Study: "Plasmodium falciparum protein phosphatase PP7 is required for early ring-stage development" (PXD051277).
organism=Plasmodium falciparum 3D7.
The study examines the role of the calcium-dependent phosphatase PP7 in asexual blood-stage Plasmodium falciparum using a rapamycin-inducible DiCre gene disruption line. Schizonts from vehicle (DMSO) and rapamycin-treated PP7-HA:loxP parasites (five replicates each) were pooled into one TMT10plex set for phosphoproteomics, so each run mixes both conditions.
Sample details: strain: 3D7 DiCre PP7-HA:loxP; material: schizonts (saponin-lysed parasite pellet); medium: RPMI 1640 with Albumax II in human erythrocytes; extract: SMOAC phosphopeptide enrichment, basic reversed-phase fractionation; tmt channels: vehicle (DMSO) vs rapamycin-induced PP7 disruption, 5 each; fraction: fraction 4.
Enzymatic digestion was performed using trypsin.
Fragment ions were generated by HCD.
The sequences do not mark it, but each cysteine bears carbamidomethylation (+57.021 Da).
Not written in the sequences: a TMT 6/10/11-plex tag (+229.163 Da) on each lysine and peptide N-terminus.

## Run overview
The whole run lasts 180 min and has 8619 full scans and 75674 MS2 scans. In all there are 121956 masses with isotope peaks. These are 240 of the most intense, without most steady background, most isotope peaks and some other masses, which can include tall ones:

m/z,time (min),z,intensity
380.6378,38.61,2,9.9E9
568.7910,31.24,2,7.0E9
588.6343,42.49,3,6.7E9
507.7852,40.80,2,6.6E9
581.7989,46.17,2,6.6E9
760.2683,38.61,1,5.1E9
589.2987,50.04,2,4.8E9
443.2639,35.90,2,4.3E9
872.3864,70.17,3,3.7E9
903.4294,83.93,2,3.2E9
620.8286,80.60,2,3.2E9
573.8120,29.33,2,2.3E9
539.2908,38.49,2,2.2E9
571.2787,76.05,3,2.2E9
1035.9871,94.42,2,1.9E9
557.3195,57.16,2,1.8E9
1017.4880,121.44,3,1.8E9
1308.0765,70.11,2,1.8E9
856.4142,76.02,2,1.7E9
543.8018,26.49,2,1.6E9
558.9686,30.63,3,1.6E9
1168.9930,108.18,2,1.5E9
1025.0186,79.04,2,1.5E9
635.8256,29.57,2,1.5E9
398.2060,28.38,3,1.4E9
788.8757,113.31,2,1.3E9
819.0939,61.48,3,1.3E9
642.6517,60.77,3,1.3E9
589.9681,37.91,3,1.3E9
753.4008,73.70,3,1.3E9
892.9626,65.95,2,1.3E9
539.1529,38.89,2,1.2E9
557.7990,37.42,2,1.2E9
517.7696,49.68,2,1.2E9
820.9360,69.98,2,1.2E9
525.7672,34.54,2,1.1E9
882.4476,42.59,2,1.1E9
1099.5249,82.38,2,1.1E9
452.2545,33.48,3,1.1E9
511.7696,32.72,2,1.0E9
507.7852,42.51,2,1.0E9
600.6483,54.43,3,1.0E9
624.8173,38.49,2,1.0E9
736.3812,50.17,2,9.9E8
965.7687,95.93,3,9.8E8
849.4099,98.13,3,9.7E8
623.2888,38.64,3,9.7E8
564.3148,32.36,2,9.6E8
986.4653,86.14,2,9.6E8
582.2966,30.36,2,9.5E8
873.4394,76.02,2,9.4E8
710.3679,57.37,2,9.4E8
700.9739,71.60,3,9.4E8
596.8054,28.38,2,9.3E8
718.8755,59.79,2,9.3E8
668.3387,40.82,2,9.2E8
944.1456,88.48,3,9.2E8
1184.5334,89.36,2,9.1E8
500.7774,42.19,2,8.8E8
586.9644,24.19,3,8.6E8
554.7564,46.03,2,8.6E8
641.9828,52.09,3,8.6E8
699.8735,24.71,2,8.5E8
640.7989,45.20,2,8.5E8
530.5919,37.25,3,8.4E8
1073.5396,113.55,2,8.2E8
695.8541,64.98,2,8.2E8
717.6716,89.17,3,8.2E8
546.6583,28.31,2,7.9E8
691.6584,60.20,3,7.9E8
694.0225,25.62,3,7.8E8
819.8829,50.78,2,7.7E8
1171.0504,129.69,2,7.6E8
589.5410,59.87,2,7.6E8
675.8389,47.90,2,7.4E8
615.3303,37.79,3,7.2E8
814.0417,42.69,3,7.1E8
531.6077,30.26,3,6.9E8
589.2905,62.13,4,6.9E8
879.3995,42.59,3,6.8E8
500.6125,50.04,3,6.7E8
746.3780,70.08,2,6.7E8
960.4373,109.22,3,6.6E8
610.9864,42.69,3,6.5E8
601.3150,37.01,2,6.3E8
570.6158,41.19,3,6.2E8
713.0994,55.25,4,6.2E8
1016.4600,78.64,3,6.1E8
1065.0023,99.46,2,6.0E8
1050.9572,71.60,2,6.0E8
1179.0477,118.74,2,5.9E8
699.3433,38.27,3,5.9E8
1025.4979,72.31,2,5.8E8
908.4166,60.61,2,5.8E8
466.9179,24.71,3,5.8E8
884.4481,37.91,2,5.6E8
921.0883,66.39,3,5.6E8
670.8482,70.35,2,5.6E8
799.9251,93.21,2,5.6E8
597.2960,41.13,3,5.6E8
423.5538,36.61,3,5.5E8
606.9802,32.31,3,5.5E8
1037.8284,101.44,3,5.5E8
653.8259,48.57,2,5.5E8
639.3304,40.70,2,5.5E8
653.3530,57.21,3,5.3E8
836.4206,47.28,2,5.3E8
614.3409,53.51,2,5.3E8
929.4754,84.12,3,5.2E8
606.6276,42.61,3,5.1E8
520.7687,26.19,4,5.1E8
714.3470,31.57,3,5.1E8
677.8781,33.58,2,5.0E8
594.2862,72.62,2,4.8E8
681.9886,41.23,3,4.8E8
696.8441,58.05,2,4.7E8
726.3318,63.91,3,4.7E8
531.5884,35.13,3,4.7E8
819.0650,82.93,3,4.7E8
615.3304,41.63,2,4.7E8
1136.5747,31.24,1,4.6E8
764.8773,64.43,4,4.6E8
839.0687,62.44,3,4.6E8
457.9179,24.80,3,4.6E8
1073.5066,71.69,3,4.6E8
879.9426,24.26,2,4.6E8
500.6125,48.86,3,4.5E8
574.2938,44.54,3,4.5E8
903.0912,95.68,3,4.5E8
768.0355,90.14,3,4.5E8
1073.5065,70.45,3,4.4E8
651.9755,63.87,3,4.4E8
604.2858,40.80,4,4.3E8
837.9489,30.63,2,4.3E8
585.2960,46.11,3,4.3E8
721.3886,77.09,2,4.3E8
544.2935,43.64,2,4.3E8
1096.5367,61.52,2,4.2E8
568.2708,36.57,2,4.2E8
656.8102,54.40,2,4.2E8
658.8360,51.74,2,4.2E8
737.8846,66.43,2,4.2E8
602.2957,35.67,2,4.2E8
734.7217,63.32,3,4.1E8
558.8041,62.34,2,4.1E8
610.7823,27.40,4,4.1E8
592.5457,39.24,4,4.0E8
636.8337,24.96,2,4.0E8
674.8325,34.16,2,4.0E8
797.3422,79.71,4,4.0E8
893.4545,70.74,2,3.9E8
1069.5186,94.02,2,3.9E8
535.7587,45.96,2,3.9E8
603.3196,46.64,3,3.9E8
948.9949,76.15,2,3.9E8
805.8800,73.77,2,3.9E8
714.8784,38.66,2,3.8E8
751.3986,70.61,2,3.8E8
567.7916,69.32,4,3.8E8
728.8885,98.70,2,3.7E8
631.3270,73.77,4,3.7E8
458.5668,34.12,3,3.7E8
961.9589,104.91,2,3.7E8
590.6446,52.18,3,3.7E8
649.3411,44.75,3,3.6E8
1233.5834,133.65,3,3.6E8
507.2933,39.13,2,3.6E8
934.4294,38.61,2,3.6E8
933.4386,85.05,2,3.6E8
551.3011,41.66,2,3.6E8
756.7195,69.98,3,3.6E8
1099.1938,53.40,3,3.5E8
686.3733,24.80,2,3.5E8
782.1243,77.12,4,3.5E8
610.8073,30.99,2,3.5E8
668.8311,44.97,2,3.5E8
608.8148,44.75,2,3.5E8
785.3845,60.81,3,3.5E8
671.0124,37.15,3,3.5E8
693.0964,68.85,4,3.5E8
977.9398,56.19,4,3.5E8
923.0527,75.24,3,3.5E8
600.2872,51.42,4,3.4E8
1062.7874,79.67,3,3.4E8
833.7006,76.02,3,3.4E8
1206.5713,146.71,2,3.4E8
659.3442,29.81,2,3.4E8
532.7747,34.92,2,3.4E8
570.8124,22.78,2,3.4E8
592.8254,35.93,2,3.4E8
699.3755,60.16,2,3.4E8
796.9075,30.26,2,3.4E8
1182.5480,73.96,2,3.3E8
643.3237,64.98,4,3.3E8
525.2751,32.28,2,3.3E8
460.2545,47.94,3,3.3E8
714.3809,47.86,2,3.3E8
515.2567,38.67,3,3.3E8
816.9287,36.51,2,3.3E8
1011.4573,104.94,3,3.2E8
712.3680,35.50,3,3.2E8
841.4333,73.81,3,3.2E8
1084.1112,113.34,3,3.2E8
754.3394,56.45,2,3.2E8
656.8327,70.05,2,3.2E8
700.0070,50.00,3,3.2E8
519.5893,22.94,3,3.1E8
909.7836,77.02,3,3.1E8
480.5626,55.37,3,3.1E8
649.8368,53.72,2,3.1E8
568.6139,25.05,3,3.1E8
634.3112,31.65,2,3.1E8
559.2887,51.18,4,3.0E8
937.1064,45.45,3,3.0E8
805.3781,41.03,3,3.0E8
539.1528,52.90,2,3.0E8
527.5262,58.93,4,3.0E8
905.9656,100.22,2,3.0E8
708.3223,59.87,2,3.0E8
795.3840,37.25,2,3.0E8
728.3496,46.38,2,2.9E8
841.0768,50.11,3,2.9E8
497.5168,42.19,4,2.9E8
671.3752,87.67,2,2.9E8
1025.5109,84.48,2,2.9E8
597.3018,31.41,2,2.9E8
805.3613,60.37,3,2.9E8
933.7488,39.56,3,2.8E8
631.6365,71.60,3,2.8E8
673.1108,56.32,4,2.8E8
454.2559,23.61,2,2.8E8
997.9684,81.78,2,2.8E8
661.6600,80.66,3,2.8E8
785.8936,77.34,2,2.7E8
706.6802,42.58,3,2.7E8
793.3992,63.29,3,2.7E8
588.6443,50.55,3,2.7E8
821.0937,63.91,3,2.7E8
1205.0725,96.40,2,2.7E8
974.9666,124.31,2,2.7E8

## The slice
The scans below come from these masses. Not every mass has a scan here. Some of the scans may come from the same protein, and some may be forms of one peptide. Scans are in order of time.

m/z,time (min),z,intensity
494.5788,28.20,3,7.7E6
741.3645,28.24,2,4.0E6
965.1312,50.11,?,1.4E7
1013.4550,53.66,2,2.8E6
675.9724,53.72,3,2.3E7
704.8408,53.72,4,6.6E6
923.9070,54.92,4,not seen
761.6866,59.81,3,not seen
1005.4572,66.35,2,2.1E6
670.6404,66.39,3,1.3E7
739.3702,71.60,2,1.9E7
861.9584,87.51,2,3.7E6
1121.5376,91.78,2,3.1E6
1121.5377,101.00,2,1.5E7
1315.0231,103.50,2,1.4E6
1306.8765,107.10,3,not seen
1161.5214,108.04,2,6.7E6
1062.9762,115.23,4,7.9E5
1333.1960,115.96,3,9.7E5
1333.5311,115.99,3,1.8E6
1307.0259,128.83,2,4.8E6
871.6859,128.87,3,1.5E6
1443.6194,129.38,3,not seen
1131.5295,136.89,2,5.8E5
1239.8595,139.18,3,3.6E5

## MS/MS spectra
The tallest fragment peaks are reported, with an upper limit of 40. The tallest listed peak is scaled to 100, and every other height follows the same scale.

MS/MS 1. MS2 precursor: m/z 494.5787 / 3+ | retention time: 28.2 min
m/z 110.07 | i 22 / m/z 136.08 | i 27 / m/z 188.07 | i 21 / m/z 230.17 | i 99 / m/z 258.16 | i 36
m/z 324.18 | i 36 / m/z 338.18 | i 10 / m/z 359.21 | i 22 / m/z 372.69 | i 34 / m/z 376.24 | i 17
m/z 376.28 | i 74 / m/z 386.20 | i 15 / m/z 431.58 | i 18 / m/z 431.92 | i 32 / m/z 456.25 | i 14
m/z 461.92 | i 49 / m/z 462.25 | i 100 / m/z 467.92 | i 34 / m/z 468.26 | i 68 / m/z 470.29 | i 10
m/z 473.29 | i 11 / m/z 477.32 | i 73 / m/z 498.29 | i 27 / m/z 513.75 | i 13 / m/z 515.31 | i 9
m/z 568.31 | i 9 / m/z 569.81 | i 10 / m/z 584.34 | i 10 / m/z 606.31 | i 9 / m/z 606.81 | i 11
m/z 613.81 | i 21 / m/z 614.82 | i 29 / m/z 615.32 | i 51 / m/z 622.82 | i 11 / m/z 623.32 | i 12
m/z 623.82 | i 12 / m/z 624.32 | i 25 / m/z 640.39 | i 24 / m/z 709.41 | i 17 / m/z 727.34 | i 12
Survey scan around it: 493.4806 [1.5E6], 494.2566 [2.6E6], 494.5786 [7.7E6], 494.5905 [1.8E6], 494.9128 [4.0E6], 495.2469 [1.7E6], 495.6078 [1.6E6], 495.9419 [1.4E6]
Best hit: ERCS(ph)YTK
How sure: good
Competing matches: none in contention
From: Leucine-rich repeat protein (PF3D7_0612200, C6KSW6)
Peak identities: 230.17 cleaved tag; 376.28 y1; 477.32 y2; 461.92 parent-H3PO4^3; 258.16 b2^2; 372.69 b4-H3PO4^2; 136.08 imm(Y); 498.29 b2-NH3; 640.39 y3; 359.21 b1; 709.41 y4-H3PO4; 338.18 b3^2; 515.31 b2

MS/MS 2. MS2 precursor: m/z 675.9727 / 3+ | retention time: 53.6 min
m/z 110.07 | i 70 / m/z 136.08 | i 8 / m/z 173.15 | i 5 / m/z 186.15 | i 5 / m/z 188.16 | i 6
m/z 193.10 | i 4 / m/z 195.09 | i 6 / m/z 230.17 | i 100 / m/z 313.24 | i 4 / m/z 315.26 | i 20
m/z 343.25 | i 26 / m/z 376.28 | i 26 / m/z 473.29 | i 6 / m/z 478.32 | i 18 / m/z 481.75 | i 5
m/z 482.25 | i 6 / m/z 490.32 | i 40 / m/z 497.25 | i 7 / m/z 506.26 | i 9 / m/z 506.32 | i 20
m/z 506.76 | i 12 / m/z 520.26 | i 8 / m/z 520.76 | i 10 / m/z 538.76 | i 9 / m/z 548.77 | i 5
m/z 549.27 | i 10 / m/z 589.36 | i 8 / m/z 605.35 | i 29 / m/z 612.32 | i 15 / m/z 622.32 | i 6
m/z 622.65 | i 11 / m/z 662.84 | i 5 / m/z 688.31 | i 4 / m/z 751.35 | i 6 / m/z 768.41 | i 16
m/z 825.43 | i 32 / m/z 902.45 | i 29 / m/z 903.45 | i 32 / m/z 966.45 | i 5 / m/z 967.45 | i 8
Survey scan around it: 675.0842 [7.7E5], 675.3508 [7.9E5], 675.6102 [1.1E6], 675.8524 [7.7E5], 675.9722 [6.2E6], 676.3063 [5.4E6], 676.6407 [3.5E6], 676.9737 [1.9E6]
Best hit: IYM(ox)ES(ph)DHGYDNK
How sure: firm
Competing matches: none in contention
From: Uncharacterized protein (PF3D7_1337900, A0A5K1K8U7)
Peak identities: 230.17 cleaved tag; 110.07 imm(H); 490.32 y2; 825.43 y5; 605.35 y3; 376.28 y1; 343.25 b1; 315.26 a1; 506.32 b2; 478.32 a2; 768.41 y4; 136.08 imm(Y); 589.36 b3-CH4SO; 195.09 int. HG; 473.29 y2-NH3; 966.45 b6-H3PO4; 481.75 y6^2

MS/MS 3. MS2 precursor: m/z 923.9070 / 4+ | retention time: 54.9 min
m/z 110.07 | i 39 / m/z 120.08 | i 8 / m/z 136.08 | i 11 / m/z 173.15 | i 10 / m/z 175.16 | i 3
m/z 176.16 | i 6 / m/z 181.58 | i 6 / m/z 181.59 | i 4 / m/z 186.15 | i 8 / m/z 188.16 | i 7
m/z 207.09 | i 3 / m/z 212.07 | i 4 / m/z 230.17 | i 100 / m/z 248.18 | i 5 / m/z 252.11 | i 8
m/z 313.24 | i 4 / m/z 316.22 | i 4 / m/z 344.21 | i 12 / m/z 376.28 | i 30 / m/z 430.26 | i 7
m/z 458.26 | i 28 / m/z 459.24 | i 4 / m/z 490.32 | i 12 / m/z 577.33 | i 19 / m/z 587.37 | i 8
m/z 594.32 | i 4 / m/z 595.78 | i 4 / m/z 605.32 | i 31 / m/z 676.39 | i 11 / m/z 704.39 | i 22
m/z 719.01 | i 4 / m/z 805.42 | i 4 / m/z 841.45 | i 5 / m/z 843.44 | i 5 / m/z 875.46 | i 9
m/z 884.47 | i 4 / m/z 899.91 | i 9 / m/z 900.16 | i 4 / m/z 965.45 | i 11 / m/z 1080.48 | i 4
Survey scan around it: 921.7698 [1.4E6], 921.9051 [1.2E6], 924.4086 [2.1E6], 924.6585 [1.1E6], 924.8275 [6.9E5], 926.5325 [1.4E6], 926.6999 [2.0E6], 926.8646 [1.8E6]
Best hit: NNFVHNGES(ph)DDERNEAGRYVDCEGENK
How sure: fair
Competing matches: NNFVHNGESDDERNEAGRY(ph)VDCEGENK (speculative)
Localization is not certain.
From: Leucine-rich repeat protein (PF3D7_0612200, C6KSW6)
Peak identities for the leading candidate: 230.17 cleaved tag; 110.07 imm(H); 605.32 b3; 376.28 y1; 458.26 b2; 704.39 b4; 577.33 a3; 344.21 b1; 490.32 y2; 965.45 y6; 136.08 imm(Y); 676.39 y4; 252.11 int. HN; 120.08 imm(F); 430.26 a2; 841.45 b5; 316.22 a1; 1080.48 y7; 805.42 y5; 719.01 y16^3

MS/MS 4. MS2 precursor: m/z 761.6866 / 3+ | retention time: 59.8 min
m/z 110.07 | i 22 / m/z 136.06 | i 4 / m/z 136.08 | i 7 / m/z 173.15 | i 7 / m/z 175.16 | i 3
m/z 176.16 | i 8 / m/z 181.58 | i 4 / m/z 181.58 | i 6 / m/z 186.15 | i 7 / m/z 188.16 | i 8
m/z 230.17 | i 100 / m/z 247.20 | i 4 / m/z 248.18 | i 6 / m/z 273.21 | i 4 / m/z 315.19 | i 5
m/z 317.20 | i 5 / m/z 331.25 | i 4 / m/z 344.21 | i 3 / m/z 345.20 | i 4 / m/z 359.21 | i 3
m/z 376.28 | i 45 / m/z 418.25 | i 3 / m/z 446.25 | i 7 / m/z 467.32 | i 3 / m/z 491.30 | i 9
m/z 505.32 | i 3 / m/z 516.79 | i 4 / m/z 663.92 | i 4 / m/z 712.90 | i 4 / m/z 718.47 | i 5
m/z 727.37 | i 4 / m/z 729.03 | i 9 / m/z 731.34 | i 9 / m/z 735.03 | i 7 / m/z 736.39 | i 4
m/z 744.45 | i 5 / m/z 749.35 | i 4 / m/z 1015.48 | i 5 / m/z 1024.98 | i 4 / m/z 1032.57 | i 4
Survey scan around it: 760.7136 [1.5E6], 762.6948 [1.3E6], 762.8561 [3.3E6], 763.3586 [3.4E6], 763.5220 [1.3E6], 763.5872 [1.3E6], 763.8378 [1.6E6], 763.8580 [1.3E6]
Best hit: SES(ph)TDVTERTMNMDK via the M+1 peak
How sure: speculative
Competing matches: SESTDVTERT(ph)MNMDK via the M+1 peak (speculative); SEST(ph)DVTERTMNMDK via the M+1 peak (speculative); SESTDVT(ph)ERTMNMDK via the M+1 peak (speculative)
Localization is not certain.
From: Leucine-rich repeat protein (PF3D7_0612200, C6KSW6)
Peak identities for the leading candidate: 230.17 cleaved tag; 376.28 y1; 491.30 y2; 731.34 b5-H3PO4; 446.25 b2; 317.20 b1; 727.37 y10^2; 736.39 y4; 418.25 a2

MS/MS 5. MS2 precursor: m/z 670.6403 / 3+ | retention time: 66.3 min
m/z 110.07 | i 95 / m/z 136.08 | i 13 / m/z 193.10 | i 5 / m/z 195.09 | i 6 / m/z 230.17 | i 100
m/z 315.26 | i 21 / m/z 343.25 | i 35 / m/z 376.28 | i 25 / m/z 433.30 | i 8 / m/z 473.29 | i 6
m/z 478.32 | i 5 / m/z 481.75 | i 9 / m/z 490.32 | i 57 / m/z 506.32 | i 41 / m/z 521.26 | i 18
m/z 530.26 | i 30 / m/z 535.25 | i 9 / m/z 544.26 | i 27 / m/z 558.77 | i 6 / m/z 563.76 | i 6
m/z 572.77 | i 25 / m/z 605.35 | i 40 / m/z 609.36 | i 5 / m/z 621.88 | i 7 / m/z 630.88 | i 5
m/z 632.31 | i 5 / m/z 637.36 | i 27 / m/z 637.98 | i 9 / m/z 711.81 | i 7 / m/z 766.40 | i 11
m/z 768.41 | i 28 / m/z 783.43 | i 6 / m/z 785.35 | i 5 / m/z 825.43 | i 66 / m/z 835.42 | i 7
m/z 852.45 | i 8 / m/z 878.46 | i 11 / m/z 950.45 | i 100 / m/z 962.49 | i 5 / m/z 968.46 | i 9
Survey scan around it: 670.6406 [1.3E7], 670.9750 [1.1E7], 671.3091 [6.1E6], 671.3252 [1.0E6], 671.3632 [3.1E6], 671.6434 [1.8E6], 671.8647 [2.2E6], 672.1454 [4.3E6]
Against scan 2, the neutral mass is about 16.00 Da lighter. Recurring here: scan 2's b1, b2, y1, y2, y3, y4, y5 and y6^2.
Best hit: IYMES(ph)DHGYDNK
How sure: firm
Competing matches: none in contention
From: Uncharacterized protein (PF3D7_1337900, A0A5K1K8U7)
Peak identities: 950.45 b6-H3PO4; 230.17 cleaved tag; 110.07 imm(H); 825.43 y5; 490.32 y2; 506.32 b2; 605.35 y3; 343.25 b1; 530.26 y7-H2O^2; 768.41 y4; 544.26 b7-H3PO4^2; 637.36 b3; 572.77 b8-H3PO4^2; 376.28 y1; 315.26 a1; 136.08 imm(Y); 766.40 b4; 637.98 parent-H3PO4^3; 481.75 y6^2; 835.42 b5-H3PO4; 711.81 b10-H3PO4^2; 195.09 int. HG; 473.29 y2-NH3; 609.36 a3; 785.35 y11-H3PO4^2; 962.49 y6; 478.32 a2

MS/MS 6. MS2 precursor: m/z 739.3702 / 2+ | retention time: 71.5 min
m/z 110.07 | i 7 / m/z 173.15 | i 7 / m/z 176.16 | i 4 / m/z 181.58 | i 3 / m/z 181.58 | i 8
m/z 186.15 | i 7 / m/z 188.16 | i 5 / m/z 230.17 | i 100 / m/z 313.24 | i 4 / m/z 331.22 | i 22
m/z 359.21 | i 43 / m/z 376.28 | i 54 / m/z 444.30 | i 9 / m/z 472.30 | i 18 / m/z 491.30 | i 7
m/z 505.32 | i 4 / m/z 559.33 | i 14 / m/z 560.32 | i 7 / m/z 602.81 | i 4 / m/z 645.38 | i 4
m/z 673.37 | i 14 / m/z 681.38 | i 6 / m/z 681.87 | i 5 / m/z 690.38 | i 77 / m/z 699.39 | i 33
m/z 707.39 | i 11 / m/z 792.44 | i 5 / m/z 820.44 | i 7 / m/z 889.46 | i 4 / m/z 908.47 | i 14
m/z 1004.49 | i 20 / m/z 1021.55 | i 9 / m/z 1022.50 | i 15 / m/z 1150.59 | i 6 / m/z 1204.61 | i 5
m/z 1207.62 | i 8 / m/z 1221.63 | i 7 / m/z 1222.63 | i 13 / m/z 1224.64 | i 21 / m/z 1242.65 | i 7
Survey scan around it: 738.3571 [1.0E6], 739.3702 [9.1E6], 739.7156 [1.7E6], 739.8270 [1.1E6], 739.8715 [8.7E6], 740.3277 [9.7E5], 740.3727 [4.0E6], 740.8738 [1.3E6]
Best hit: ELSNFS(ph)DK
How sure: firm
Competing matches: none in contention
From: Leucine-rich repeat protein (PF3D7_0612200, C6KSW6)
Peak identities: 230.17 cleaved tag; 690.38 parent-H3PO4^2; 376.28 y1; 359.21 b1; 331.22 a1; 1004.49 b7-H3PO4; 472.30 b2; 673.37 b4; 559.33 b3; 908.47 y6-H3PO4; 707.39 y4-H3PO4; 444.30 a2; 1021.55 y7-H3PO4; 820.44 b5; 560.32 y3-H3PO4; 491.30 y2; 792.44 a5; 645.38 a4; 889.46 b6-H3PO4

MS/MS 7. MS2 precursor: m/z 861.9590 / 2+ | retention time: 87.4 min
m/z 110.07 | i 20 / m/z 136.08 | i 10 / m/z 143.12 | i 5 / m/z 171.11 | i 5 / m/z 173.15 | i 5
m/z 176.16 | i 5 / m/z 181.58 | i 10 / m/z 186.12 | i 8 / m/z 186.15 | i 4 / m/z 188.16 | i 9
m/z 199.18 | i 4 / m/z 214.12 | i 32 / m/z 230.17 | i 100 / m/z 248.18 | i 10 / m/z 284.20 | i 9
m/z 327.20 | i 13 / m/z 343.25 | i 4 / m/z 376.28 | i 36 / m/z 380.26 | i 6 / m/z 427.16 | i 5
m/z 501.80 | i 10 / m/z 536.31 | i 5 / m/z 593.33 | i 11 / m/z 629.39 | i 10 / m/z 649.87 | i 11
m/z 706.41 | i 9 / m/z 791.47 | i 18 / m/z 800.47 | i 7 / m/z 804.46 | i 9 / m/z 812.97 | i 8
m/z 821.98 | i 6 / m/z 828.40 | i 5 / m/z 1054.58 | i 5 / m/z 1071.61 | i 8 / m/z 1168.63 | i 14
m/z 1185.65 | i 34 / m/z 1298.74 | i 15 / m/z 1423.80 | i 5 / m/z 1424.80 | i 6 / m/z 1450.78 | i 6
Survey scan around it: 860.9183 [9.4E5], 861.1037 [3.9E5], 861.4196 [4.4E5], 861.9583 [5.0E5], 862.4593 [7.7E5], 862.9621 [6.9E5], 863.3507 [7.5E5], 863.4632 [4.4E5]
Best hit: LPMS(ph)NPQNRK
How sure: good
Competing matches: none in contention
From: Leucine-rich repeat protein (PF3D7_0612200, C6KSW6)
Peak identities: 230.17 cleaved tag; 376.28 y1; 1185.65 y8-H3PO4; 593.33 y8-H3PO4^2; 629.39 y3-NH3; 812.97 parent-H3PO4^2; 1054.58 y7-H3PO4; 343.25 b1

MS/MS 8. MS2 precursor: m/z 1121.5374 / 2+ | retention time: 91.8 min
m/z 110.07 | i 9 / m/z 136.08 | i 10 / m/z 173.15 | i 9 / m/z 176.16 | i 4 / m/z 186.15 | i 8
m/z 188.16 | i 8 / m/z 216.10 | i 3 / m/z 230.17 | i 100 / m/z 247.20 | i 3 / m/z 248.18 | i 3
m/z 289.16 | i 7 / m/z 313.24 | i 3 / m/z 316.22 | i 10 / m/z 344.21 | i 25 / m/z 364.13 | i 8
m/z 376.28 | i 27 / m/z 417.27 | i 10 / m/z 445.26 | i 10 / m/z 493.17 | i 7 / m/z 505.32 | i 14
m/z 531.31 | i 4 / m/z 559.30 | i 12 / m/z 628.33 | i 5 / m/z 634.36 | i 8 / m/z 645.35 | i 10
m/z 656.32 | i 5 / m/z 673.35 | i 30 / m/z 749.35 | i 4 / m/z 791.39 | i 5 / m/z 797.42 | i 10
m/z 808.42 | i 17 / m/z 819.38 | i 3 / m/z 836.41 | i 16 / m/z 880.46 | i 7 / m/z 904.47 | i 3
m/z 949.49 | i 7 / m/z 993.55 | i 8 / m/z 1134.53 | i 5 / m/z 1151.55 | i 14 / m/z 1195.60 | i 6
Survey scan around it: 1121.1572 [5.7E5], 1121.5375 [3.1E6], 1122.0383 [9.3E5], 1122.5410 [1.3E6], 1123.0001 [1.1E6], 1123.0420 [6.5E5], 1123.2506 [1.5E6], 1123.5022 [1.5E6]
Best hit: NTNNYLSDIT(ph)YEEK
How sure: firm
Competing matches: none in contention
From: Leucine-rich repeat protein (PF3D7_0612200, C6KSW6)
Peak identities: 230.17 cleaved tag; 673.35 b4; 376.28 y1; 344.21 b1; 808.42 a5; 836.41 b5; 505.32 y2; 1151.55 b8; 559.30 b3; 316.22 a1; 797.42 y4; 417.27 a2; 136.08 imm(Y); 645.35 a4; 445.26 b2; 993.55 y6-H3PO4; 634.36 y3; 880.46 y5-H3PO4; 949.49 b6; 1195.60 y8-H3PO4; 1134.53 b8-NH3; 656.32 b4-NH3; 531.31 a3; 819.38 b5-NH3; 216.10 int. TN

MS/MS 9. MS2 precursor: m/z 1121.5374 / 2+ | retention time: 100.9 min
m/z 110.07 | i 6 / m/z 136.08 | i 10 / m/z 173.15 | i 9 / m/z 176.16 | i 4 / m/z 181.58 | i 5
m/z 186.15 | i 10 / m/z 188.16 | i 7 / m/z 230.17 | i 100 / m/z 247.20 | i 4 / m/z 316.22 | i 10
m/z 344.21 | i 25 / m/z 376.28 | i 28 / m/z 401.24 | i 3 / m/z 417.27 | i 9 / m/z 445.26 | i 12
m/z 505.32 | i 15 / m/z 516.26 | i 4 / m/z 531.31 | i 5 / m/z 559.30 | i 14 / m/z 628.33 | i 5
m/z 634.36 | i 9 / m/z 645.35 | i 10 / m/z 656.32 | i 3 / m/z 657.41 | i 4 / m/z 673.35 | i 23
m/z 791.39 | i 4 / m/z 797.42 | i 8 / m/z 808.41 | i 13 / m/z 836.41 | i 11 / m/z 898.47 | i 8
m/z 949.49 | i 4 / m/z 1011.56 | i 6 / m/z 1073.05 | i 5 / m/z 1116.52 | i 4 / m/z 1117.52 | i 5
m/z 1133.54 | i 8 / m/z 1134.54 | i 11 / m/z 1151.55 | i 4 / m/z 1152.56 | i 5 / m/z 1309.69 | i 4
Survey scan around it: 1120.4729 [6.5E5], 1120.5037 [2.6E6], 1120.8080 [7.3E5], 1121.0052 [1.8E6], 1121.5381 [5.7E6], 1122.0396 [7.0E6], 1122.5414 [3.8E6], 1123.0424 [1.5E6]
The same precursor as scan 8, but 9 min later. A modification may sit on another residue here, which would move the fragments between the two sites. Shared peaks include scan 8's b3, b4, b5, b6, y1, y2, y3 and y4.
Best hit: NTNNYLS(ph)DITYEEK
How sure: firm
Competing matches: none in contention
From: Leucine-rich repeat protein (PF3D7_0612200, C6KSW6)
Peak identities: 230.17 cleaved tag; 376.28 y1; 344.21 b1; 673.35 b4; 505.32 y2; 559.30 b3; 808.41 a5; 445.26 b2; 836.41 b5; 1134.54 b8-H3PO4 isotope; 316.22 a1; 136.08 imm(Y); 645.35 a4; 634.36 y3; 417.27 a2; 1133.54 b8-H3PO4; 797.42 y4; 898.47 y5; 1011.56 y6; 531.31 a3; 949.49 b6; 656.32 b4-NH3

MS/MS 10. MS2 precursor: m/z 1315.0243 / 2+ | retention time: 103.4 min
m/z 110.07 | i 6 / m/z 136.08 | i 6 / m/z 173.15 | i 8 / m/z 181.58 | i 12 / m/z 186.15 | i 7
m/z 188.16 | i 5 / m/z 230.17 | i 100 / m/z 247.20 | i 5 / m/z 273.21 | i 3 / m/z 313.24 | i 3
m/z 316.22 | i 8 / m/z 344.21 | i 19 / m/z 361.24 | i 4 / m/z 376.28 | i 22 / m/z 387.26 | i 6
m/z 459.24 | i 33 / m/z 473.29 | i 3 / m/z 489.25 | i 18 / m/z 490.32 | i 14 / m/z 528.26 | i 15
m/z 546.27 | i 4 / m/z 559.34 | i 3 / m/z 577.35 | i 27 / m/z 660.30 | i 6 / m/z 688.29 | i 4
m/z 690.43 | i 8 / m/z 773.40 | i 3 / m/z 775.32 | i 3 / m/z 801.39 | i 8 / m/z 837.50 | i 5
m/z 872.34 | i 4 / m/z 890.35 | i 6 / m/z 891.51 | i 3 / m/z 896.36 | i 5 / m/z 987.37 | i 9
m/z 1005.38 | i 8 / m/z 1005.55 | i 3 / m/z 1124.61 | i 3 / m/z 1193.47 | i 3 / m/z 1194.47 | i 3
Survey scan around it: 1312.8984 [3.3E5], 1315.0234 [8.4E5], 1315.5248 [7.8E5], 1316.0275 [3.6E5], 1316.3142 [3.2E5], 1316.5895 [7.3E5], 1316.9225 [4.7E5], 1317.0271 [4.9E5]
Best hit: NDSCS(ph)DDAY(ph)M(ox)NNFISNK
How sure: tentative
Competing matches: NDS(ph)CSDDAY(ph)M(ox)NNFISNK (speculative)
Localization is not certain.
From: Leucine-rich repeat protein (PF3D7_0612200, C6KSW6)
Peak identities for the leading candidate: 230.17 cleaved tag; 459.24 b2; 577.35 y3; 376.28 y1; 344.21 b1; 528.26 b3-H2O; 490.32 y2; 690.43 y4; 1005.38 b7-H3PO4; 316.22 a1; 136.08 imm(Y); 890.35 b6-H3PO4; 837.50 y5; 688.29 b4-H2O; 546.27 b3; 775.32 b5-H3PO4; 559.34 y3-H2O; 473.29 y2-NH3

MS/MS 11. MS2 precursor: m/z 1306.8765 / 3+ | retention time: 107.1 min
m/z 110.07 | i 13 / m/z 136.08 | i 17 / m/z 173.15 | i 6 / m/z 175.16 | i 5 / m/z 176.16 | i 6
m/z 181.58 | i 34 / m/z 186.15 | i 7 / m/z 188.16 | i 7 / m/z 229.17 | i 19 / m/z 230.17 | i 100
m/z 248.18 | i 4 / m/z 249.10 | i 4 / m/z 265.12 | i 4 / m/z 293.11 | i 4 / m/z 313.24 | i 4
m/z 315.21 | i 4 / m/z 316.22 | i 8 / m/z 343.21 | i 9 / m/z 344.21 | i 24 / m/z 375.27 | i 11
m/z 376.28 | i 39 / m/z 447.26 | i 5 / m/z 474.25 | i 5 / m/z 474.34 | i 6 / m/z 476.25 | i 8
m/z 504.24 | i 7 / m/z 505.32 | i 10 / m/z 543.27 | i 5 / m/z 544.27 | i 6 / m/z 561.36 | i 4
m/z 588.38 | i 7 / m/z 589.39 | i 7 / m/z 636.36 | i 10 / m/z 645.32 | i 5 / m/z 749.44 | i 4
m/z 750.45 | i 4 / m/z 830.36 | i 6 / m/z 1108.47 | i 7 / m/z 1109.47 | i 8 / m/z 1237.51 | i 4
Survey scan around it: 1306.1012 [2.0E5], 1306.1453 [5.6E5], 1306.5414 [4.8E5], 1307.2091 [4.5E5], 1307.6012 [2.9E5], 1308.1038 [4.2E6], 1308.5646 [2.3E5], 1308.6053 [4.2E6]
Best hit: NCPNDRDEEESFYEDDS(ph)SNEYTYIMEK via the M+1 peak
How sure: speculative
Competing matches: NCPNDRDEEESFYEDDSSNEYT(ph)YIMEK via the M+1 peak (speculative); NCPNDRDEEESFYEDDSS(ph)NEYTYIMEK via the M+1 peak (speculative); NCPNDRDEEES(ph)FYEDDSSNEYTYIMEK via the M+1 peak (speculative)
Localization is not certain.
From: Leucine-rich repeat protein (PF3D7_0612200, C6KSW6), if the peptide is right
Peak identities for the leading candidate: 230.17 cleaved tag; 376.28 y1; 344.21 b1; 136.08 imm(Y); 505.32 y2; 636.36 y3; 316.22 a1; 476.25 a2; 504.24 b2; 830.36 b5; 750.45 y4 isotope; 749.44 y4

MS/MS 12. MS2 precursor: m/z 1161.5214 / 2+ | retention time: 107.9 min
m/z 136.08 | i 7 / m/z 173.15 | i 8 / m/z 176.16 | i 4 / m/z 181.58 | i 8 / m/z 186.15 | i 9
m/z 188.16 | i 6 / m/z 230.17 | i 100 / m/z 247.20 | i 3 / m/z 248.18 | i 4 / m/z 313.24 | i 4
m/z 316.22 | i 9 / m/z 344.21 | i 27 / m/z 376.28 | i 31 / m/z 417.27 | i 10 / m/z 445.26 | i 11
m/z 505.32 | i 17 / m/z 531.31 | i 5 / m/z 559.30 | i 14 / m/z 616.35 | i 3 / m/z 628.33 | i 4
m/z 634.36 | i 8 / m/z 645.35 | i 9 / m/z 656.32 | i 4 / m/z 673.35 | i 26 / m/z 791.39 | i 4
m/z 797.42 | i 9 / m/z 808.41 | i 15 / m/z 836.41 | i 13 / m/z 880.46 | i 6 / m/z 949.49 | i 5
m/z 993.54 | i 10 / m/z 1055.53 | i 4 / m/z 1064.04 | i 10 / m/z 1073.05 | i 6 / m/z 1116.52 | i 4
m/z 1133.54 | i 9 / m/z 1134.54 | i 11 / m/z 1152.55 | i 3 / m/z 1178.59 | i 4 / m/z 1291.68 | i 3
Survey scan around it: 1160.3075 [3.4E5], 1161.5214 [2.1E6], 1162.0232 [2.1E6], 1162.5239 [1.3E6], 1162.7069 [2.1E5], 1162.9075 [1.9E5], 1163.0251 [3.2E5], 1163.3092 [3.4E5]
Compared with scan 8, the neutral mass is about 79.97 Da heavier. Shared peaks include that scan's b3, b4, b5, b6, y1, y2, y3 and y4.
Best hit: NTNNYLS(ph)DIT(ph)YEEK
How sure: firm
Competing matches: none in contention
From: Leucine-rich repeat protein (PF3D7_0612200, C6KSW6)
Peak identities: 230.17 cleaved tag; 376.28 y1; 344.21 b1; 673.35 b4; 505.32 y2; 808.41 a5; 559.30 b3; 836.41 b5; 445.26 b2; 1134.54 b8-H3PO4 isotope; 993.54 y6-H3PO4; 417.27 a2; 645.35 a4; 797.42 y4; 316.22 a1; 1133.54 b8-H3PO4; 634.36 y3; 136.08 imm(Y); 880.46 y5-H3PO4; 949.49 b6; 531.31 a3; 656.32 b4-NH3; 616.35 y3-H2O

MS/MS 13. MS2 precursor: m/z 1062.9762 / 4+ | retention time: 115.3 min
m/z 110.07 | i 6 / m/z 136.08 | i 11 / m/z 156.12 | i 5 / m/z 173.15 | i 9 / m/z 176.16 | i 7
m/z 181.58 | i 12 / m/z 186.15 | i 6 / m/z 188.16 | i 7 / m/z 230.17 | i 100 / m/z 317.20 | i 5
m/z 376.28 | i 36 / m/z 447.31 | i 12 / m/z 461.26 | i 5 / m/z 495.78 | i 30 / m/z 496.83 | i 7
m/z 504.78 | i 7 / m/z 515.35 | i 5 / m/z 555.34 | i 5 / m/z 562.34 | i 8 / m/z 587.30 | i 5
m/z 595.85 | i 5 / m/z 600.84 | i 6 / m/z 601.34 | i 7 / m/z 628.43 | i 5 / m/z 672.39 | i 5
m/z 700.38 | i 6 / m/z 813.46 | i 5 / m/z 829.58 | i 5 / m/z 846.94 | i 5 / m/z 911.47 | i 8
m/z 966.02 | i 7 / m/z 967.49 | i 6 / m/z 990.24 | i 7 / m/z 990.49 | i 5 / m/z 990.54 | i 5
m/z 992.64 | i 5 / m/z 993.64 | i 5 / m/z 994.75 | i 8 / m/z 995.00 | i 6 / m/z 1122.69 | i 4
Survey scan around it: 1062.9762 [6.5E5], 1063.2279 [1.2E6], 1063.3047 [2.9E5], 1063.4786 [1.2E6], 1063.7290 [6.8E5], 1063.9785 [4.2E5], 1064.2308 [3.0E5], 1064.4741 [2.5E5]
Best hit: SSKCS(ph)PLYS(ph)EDDTEIES(ph)NEEEEYALIRK
How sure: speculative
Competing matches: SSKCS(ph)PLYSEDDT(ph)EIES(ph)NEEEEYALIRK (speculative); SSKCS(ph)PLY(ph)SEDDTEIES(ph)NEEEEYALIRK (speculative); SSKCS(ph)PLYS(ph)EDDT(ph)EIESNEEEEYALIRK (speculative)
Localization is not certain.
From: Leucine-rich repeat protein (PF3D7_0612200, C6KSW6), if the peptide is right
Peak identities for the leading candidate: 230.17 cleaved tag; 376.28 y1; 495.78 b5-H3PO4^2; 136.08 imm(Y); 601.34 b7-H3PO4^2 isotope; 496.83 y6^2; 600.84 b7-H3PO4^2; 317.20 b1; 993.64 y6 isotope; 461.26 b4^2; 628.43 y3-NH3; 990.54 b5-H3PO4; 515.35 y2-NH3; 992.64 y6; 829.58 y5

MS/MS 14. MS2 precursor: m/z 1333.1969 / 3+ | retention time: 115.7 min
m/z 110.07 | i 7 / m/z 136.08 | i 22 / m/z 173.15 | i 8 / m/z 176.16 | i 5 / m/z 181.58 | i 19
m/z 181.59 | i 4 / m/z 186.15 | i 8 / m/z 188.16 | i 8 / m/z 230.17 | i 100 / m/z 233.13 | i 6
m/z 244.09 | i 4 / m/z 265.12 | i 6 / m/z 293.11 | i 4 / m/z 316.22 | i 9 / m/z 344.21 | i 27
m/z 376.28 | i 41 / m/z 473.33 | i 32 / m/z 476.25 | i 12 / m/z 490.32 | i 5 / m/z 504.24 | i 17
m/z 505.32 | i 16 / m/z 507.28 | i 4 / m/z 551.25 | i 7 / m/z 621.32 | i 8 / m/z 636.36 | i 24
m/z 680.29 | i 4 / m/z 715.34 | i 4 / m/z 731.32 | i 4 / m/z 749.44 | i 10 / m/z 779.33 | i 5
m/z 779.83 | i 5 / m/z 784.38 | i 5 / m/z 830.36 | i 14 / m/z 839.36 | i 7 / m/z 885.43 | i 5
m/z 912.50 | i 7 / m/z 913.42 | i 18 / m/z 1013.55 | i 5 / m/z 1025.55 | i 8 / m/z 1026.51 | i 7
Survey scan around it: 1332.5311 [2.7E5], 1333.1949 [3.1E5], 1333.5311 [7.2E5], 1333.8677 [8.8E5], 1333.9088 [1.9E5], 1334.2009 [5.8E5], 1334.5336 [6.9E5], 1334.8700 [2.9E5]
Best hit: NCPNDRDEEES(ph)FYEDDS(ph)SNEYTYIMEK
How sure: speculative
Competing matches: NCPNDRDEEES(ph)FYEDDSS(ph)NEYTYIMEK (speculative); NCPNDRDEEES(ph)FY(ph)EDDSSNEYTYIMEK (speculative); NCPNDRDEEES(ph)FYEDDSSNEY(ph)TYIMEK (speculative)
Localization is not certain.
From: Leucine-rich repeat protein (PF3D7_0612200, C6KSW6)
Peak identities for the leading candidate: 230.17 cleaved tag; 376.28 y1; 344.21 b1; 636.36 y3; 136.08 imm(Y); 504.24 b2; 505.32 y2; 830.36 b5; 476.25 a2; 749.44 y4; 316.22 a1; 551.25 b7^2; 912.50 y5; 265.12 int. YT; 779.83 b11-H3PO4^2 isotope; 1013.55 y6; 779.33 b11-H3PO4^2; 715.34 b4; 244.09 int. NE; 293.11 int. YE; 507.28 y6^2; 680.29 b9^2

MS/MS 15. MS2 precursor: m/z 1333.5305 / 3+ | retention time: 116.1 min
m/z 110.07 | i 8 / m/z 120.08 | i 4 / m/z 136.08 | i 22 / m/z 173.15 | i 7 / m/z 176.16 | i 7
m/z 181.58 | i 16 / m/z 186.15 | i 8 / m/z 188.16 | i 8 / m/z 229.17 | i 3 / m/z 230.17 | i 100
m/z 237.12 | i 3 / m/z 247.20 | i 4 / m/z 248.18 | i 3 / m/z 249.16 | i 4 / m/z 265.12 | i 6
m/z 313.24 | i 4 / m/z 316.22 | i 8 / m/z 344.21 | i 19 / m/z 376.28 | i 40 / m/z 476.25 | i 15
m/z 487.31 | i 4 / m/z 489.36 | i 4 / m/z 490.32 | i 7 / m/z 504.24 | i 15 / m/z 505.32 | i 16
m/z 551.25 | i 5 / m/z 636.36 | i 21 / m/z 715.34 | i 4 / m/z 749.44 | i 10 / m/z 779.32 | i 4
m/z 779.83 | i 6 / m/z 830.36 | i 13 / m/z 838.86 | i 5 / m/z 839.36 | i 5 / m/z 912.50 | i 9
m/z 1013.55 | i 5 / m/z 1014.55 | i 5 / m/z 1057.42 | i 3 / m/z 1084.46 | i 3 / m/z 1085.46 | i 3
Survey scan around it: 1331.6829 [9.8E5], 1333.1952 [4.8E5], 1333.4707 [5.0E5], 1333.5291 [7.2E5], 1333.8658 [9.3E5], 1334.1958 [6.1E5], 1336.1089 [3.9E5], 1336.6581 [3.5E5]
Best hit: NCPNDRDEEES(ph)FYEDDS(ph)SNEYTYIMEK via the M+1 peak
How sure: speculative
Competing matches: NCPNDRDEEES(ph)FYEDDSS(ph)NEYTYIMEK via the M+1 peak (speculative); NCPNDRDEEES(ph)FY(ph)EDDSSNEYTYIMEK via the M+1 peak (speculative); NCPNDRDEEES(ph)FYEDDSSNEY(ph)TYIMEK via the M+1 peak (speculative)
Localization is not certain.
From: Leucine-rich repeat protein (PF3D7_0612200, C6KSW6), if the peptide is right
Peak identities for the leading candidate: 230.17 cleaved tag; 376.28 y1; 136.08 imm(Y); 636.36 y3; 344.21 b1; 505.32 y2; 476.25 a2; 504.24 b2; 830.36 b5; 749.44 y4; 912.50 y5; 316.22 a1; 779.83 b11-H3PO4^2 isotope; 265.12 int. YT; 1014.55 y6 isotope; 1013.55 y6; 551.25 b7^2; 715.34 b4; 487.31 y2-H2O; 779.32 b11-H3PO4^2; 120.08 imm(F); 1085.46 b7-NH3 isotope; 1084.46 b7-NH3; 237.12 int. YT-CO

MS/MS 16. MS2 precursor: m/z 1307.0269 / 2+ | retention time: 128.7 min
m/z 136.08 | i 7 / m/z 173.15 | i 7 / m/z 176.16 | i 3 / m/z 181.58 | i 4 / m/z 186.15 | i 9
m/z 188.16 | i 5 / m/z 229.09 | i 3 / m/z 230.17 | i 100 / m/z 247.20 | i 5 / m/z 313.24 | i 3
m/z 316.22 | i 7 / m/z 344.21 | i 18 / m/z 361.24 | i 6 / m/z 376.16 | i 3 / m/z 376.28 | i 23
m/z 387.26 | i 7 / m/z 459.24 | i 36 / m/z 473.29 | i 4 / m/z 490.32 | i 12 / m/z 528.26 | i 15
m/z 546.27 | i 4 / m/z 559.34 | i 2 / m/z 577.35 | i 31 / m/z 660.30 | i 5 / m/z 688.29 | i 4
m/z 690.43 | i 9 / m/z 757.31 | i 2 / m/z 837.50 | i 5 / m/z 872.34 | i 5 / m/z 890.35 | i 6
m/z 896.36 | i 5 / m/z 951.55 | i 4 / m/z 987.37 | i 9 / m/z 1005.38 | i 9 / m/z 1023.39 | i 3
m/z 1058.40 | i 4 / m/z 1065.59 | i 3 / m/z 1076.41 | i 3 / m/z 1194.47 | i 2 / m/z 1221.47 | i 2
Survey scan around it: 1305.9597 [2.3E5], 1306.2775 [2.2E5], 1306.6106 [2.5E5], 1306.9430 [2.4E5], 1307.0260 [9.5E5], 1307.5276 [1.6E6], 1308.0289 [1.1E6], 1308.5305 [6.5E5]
Best hit: NDSCS(ph)DDAY(ph)MNNFISNK
How sure: fair
Competing matches: NDS(ph)CSDDAY(ph)MNNFISNK (speculative)
Localization is not certain.
From: Leucine-rich repeat protein (PF3D7_0612200, C6KSW6)
Peak identities for the leading candidate: 230.17 cleaved tag; 459.24 b2; 577.35 y3; 376.28 y1; 344.21 b1; 528.26 b3-H2O; 490.32 y2; 1005.38 b7-H3PO4; 690.43 y4; 316.22 a1; 136.08 imm(Y); 890.35 b6-H3PO4; 837.50 y5; 546.27 b3; 688.29 b4-H2O; 951.55 y6; 473.29 y2-NH3; 229.09 int. NN; 376.16 int. NNF; 1076.41 b8-H3PO4; 1065.59 y7; 559.34 y3-H2O

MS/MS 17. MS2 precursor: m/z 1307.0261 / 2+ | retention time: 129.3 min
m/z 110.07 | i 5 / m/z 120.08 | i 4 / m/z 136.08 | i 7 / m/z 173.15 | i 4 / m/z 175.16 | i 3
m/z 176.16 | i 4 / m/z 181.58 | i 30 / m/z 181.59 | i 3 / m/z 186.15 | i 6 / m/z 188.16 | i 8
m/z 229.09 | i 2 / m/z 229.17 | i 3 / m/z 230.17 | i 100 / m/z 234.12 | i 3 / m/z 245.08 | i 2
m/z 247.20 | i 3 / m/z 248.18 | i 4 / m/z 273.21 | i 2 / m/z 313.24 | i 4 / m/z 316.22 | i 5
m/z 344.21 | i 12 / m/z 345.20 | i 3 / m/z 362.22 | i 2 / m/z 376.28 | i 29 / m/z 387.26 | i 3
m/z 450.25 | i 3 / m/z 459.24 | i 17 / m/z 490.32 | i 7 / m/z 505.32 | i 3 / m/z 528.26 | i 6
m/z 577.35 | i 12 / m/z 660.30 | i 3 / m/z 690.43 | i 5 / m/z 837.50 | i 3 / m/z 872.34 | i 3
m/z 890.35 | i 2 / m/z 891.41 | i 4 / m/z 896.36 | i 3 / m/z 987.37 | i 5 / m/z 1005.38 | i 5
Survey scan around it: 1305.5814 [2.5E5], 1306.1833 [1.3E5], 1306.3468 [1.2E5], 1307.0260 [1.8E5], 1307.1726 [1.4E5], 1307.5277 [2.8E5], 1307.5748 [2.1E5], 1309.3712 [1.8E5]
Best hit: NDS(ph)CSDDAY(ph)MNNFISNK
How sure: good
Competing matches: NDSCS(ph)DDAY(ph)MNNFISNK (speculative)
Localization is not certain.
From: Leucine-rich repeat protein (PF3D7_0612200, C6KSW6)
Peak identities for the leading candidate: 230.17 cleaved tag; 376.28 y1; 459.24 b2; 344.21 b1; 577.35 y3; 136.08 imm(Y); 490.32 y2; 528.26 b3-H3PO4; 690.43 y4; 316.22 a1; 1005.38 b7-H3PO4; 120.08 imm(F); 837.50 y5; 890.35 b6-H3PO4

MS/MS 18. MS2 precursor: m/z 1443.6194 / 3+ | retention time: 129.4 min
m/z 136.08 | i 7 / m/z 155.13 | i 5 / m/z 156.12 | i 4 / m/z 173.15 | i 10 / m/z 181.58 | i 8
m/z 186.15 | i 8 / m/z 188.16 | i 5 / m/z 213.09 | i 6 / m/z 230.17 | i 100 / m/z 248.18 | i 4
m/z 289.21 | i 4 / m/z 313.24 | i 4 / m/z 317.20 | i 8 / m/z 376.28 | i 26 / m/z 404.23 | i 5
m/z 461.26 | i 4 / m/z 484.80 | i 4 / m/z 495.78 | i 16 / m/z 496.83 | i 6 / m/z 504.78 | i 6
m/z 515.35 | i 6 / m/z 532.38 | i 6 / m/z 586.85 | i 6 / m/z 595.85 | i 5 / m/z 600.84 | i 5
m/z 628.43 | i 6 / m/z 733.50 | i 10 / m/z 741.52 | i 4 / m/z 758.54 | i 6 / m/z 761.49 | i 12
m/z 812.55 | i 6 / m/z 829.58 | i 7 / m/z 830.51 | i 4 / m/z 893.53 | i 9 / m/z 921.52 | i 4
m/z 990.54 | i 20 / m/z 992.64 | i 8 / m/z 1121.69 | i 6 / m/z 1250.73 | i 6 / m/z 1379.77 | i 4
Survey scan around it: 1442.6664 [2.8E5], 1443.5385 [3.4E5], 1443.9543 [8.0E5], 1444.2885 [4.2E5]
Best hit: SSKCS(ph)PLYS(ph)EDDT(ph)EIES(ph)NEEEEYALIRK
How sure: tentative
Competing matches: SSKCS(ph)PLY(ph)S(ph)EDDTEIES(ph)NEEEEYALIRK (speculative); SSKCS(ph)PLY(ph)S(ph)EDDT(ph)EIESNEEEEYALIRK (speculative); SSKCS(ph)PLY(ph)SEDDT(ph)EIES(ph)NEEEEYALIRK (speculative)
Localization is not certain.
From: Leucine-rich repeat protein (PF3D7_0612200, C6KSW6)
Peak identities for the leading candidate: 230.17 cleaved tag; 376.28 y1; 990.54 b5-H3PO4; 495.78 b5-H3PO4^2; 761.49 b3; 733.50 a3; 893.53 a4; 992.64 y6; 317.20 b1; 829.58 y5; 136.08 imm(Y); 515.35 y2-NH3; 1121.69 y7; 496.83 y6^2; 628.43 y3-NH3; 1250.73 y8; 812.55 y5-NH3; 532.38 y2; 758.54 y4; 404.23 b2; 600.84 b7-H3PO4^2; 1379.77 y9; 289.21 a1; 461.26 b4^2; 741.52 y4-NH3; 921.52 b4

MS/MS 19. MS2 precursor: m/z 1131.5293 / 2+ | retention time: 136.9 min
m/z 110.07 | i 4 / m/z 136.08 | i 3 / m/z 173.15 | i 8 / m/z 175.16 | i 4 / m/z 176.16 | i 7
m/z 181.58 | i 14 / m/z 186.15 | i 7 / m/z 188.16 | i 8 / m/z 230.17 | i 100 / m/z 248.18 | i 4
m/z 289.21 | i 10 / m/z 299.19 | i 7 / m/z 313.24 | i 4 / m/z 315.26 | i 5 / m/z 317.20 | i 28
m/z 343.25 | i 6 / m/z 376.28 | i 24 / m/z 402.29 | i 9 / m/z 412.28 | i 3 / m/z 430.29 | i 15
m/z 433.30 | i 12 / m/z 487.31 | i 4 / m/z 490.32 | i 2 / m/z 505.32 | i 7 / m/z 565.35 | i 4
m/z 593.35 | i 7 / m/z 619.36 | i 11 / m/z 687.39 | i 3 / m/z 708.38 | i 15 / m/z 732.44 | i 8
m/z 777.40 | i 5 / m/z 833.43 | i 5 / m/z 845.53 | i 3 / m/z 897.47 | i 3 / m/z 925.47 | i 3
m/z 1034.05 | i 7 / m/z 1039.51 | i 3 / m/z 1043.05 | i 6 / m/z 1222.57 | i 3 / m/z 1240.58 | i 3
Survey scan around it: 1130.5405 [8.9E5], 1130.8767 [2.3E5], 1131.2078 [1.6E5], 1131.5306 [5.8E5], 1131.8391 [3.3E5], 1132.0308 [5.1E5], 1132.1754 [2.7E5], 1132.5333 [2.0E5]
Best hit: SIYDS(ph)FNS(ph)NILNEK
How sure: firm
Competing matches: none in contention
From: Leucine-rich repeat protein (PF3D7_0612200, C6KSW6)
Peak identities: 230.17 cleaved tag; 317.20 b1; 376.28 y1; 430.29 b2; 708.38 b4; 619.36 y3; 289.21 a1; 402.29 a2; 732.44 y4; 505.32 y2; 593.35 b3; 777.40 b5-H3PO4; 565.35 a3; 487.31 y2-H2O; 136.08 imm(Y); 412.28 b2-H2O; 845.53 y5

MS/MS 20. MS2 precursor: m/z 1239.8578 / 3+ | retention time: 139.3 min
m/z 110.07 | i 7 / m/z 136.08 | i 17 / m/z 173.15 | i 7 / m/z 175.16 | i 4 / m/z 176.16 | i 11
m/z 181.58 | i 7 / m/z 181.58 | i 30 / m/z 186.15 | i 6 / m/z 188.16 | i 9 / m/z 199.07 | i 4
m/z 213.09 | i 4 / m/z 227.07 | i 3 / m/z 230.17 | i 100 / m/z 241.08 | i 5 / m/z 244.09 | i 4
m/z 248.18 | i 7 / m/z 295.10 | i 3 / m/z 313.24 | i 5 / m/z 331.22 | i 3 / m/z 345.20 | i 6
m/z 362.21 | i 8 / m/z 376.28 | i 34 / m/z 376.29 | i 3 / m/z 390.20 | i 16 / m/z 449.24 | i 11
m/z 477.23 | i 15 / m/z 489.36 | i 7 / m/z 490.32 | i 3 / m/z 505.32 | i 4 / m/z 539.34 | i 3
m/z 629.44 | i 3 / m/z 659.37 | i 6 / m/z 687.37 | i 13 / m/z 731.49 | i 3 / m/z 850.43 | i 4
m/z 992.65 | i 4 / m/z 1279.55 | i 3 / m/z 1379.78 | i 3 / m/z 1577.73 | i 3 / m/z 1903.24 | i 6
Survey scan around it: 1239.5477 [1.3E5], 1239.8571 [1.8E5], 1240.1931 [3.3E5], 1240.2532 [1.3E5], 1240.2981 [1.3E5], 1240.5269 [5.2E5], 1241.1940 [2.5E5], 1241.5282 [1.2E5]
Best hit: CSPLYS(ph)EDDT(ph)EIES(ph)NEEEEYALIRK
How sure: fair
Competing matches: none in contention
From: Leucine-rich repeat protein (PF3D7_0612200, C6KSW6), if the peptide is right
Peak identities: 230.17 cleaved tag; 376.28 y1; 136.08 imm(Y); 390.20 b1; 477.23 b2; 687.37 b4; 449.24 a2; 362.21 a1; 659.37 a4; 992.65 y6; 850.43 b5; 1379.78 y9

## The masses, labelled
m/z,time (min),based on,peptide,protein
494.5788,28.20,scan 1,ERCS(ph)YTK,Leucine-rich repeat protein (C6KSW6)
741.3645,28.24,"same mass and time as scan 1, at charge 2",ERCS(ph)YTK,Leucine-rich repeat protein (C6KSW6)
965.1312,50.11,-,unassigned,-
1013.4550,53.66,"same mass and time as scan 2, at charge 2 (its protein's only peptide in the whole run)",IYM(ox)ES(ph)DHGYDNK,Uncharacterized protein (A0A5K1K8U7) (rests on one peptide)
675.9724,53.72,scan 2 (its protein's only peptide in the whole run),IYM(ox)ES(ph)DHGYDNK,Uncharacterized protein (A0A5K1K8U7) (rests on one peptide)
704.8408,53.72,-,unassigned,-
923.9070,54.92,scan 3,NNFVHNGES(ph)DDERNEAGRYVDCEGENK (site uncertain),Leucine-rich repeat protein (C6KSW6)
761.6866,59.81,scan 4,SES(ph)TDVTERTMNMDK via the M+1 peak (site uncertain),Leucine-rich repeat protein (C6KSW6)
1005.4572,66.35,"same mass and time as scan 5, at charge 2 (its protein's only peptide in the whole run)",IYMES(ph)DHGYDNK,Uncharacterized protein (A0A5K1K8U7) (rests on one peptide)
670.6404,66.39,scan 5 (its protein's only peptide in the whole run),IYMES(ph)DHGYDNK,Uncharacterized protein (A0A5K1K8U7) (rests on one peptide)
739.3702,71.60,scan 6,ELSNFS(ph)DK,Leucine-rich repeat protein (C6KSW6)
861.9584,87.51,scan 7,LPMS(ph)NPQNRK,Leucine-rich repeat protein (C6KSW6)
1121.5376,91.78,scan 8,NTNNYLSDIT(ph)YEEK,Leucine-rich repeat protein (C6KSW6)
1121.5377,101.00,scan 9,NTNNYLS(ph)DITYEEK,Leucine-rich repeat protein (C6KSW6)
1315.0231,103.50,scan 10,NDSCS(ph)DDAY(ph)M(ox)NNFISNK (site uncertain),Leucine-rich repeat protein (C6KSW6)
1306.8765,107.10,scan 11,NCPNDRDEEESFYEDDS(ph)SNEYTYIMEK via the M+1 peak (only a guess),"Leucine-rich repeat protein (C6KSW6), if the peptide is right"
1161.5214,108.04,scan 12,NTNNYLS(ph)DIT(ph)YEEK,Leucine-rich repeat protein (C6KSW6)
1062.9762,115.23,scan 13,SSKCS(ph)PLYS(ph)EDDTEIES(ph)NEEEEYALIRK (only a guess),"Leucine-rich repeat protein (C6KSW6), if the peptide is right"
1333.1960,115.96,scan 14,NCPNDRDEEES(ph)FYEDDS(ph)SNEYTYIMEK (site uncertain),Leucine-rich repeat protein (C6KSW6)
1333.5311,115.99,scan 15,NCPNDRDEEES(ph)FYEDDS(ph)SNEYTYIMEK via the M+1 peak (only a guess),"Leucine-rich repeat protein (C6KSW6), if the peptide is right"
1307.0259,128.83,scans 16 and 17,NDS(ph)CSDDAY(ph)MNNFISNK (site uncertain),Leucine-rich repeat protein (C6KSW6)
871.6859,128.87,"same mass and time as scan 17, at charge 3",NDS(ph)CSDDAY(ph)MNNFISNK (site uncertain),Leucine-rich repeat protein (C6KSW6)
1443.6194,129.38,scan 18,SSKCS(ph)PLYS(ph)EDDT(ph)EIES(ph)NEEEEYALIRK (site uncertain),Leucine-rich repeat protein (C6KSW6)
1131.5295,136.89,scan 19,SIYDS(ph)FNS(ph)NILNEK,Leucine-rich repeat protein (C6KSW6)
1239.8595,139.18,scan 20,CSPLYS(ph)EDDT(ph)EIES(ph)NEEEEYALIRK (uncertain),"Leucine-rich repeat protein (C6KSW6), if the peptide is right"

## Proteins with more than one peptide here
- Scans 1, 3, 4, 6, 7, 8, 9, 10, 12, 14, 16, 17, 18 and 19: 10 peptides of Leucine-rich repeat protein (PF3D7_0612200, C6KSW6). These scans cover residues 189-202, 246-262, 410-436, 553-579, 595-608, 626-653, 940-946, 1112-1119, 1316-1325 and 1335-1349 of its 1864 residues. Scans 11, 13, 15 and 20 may belong here too.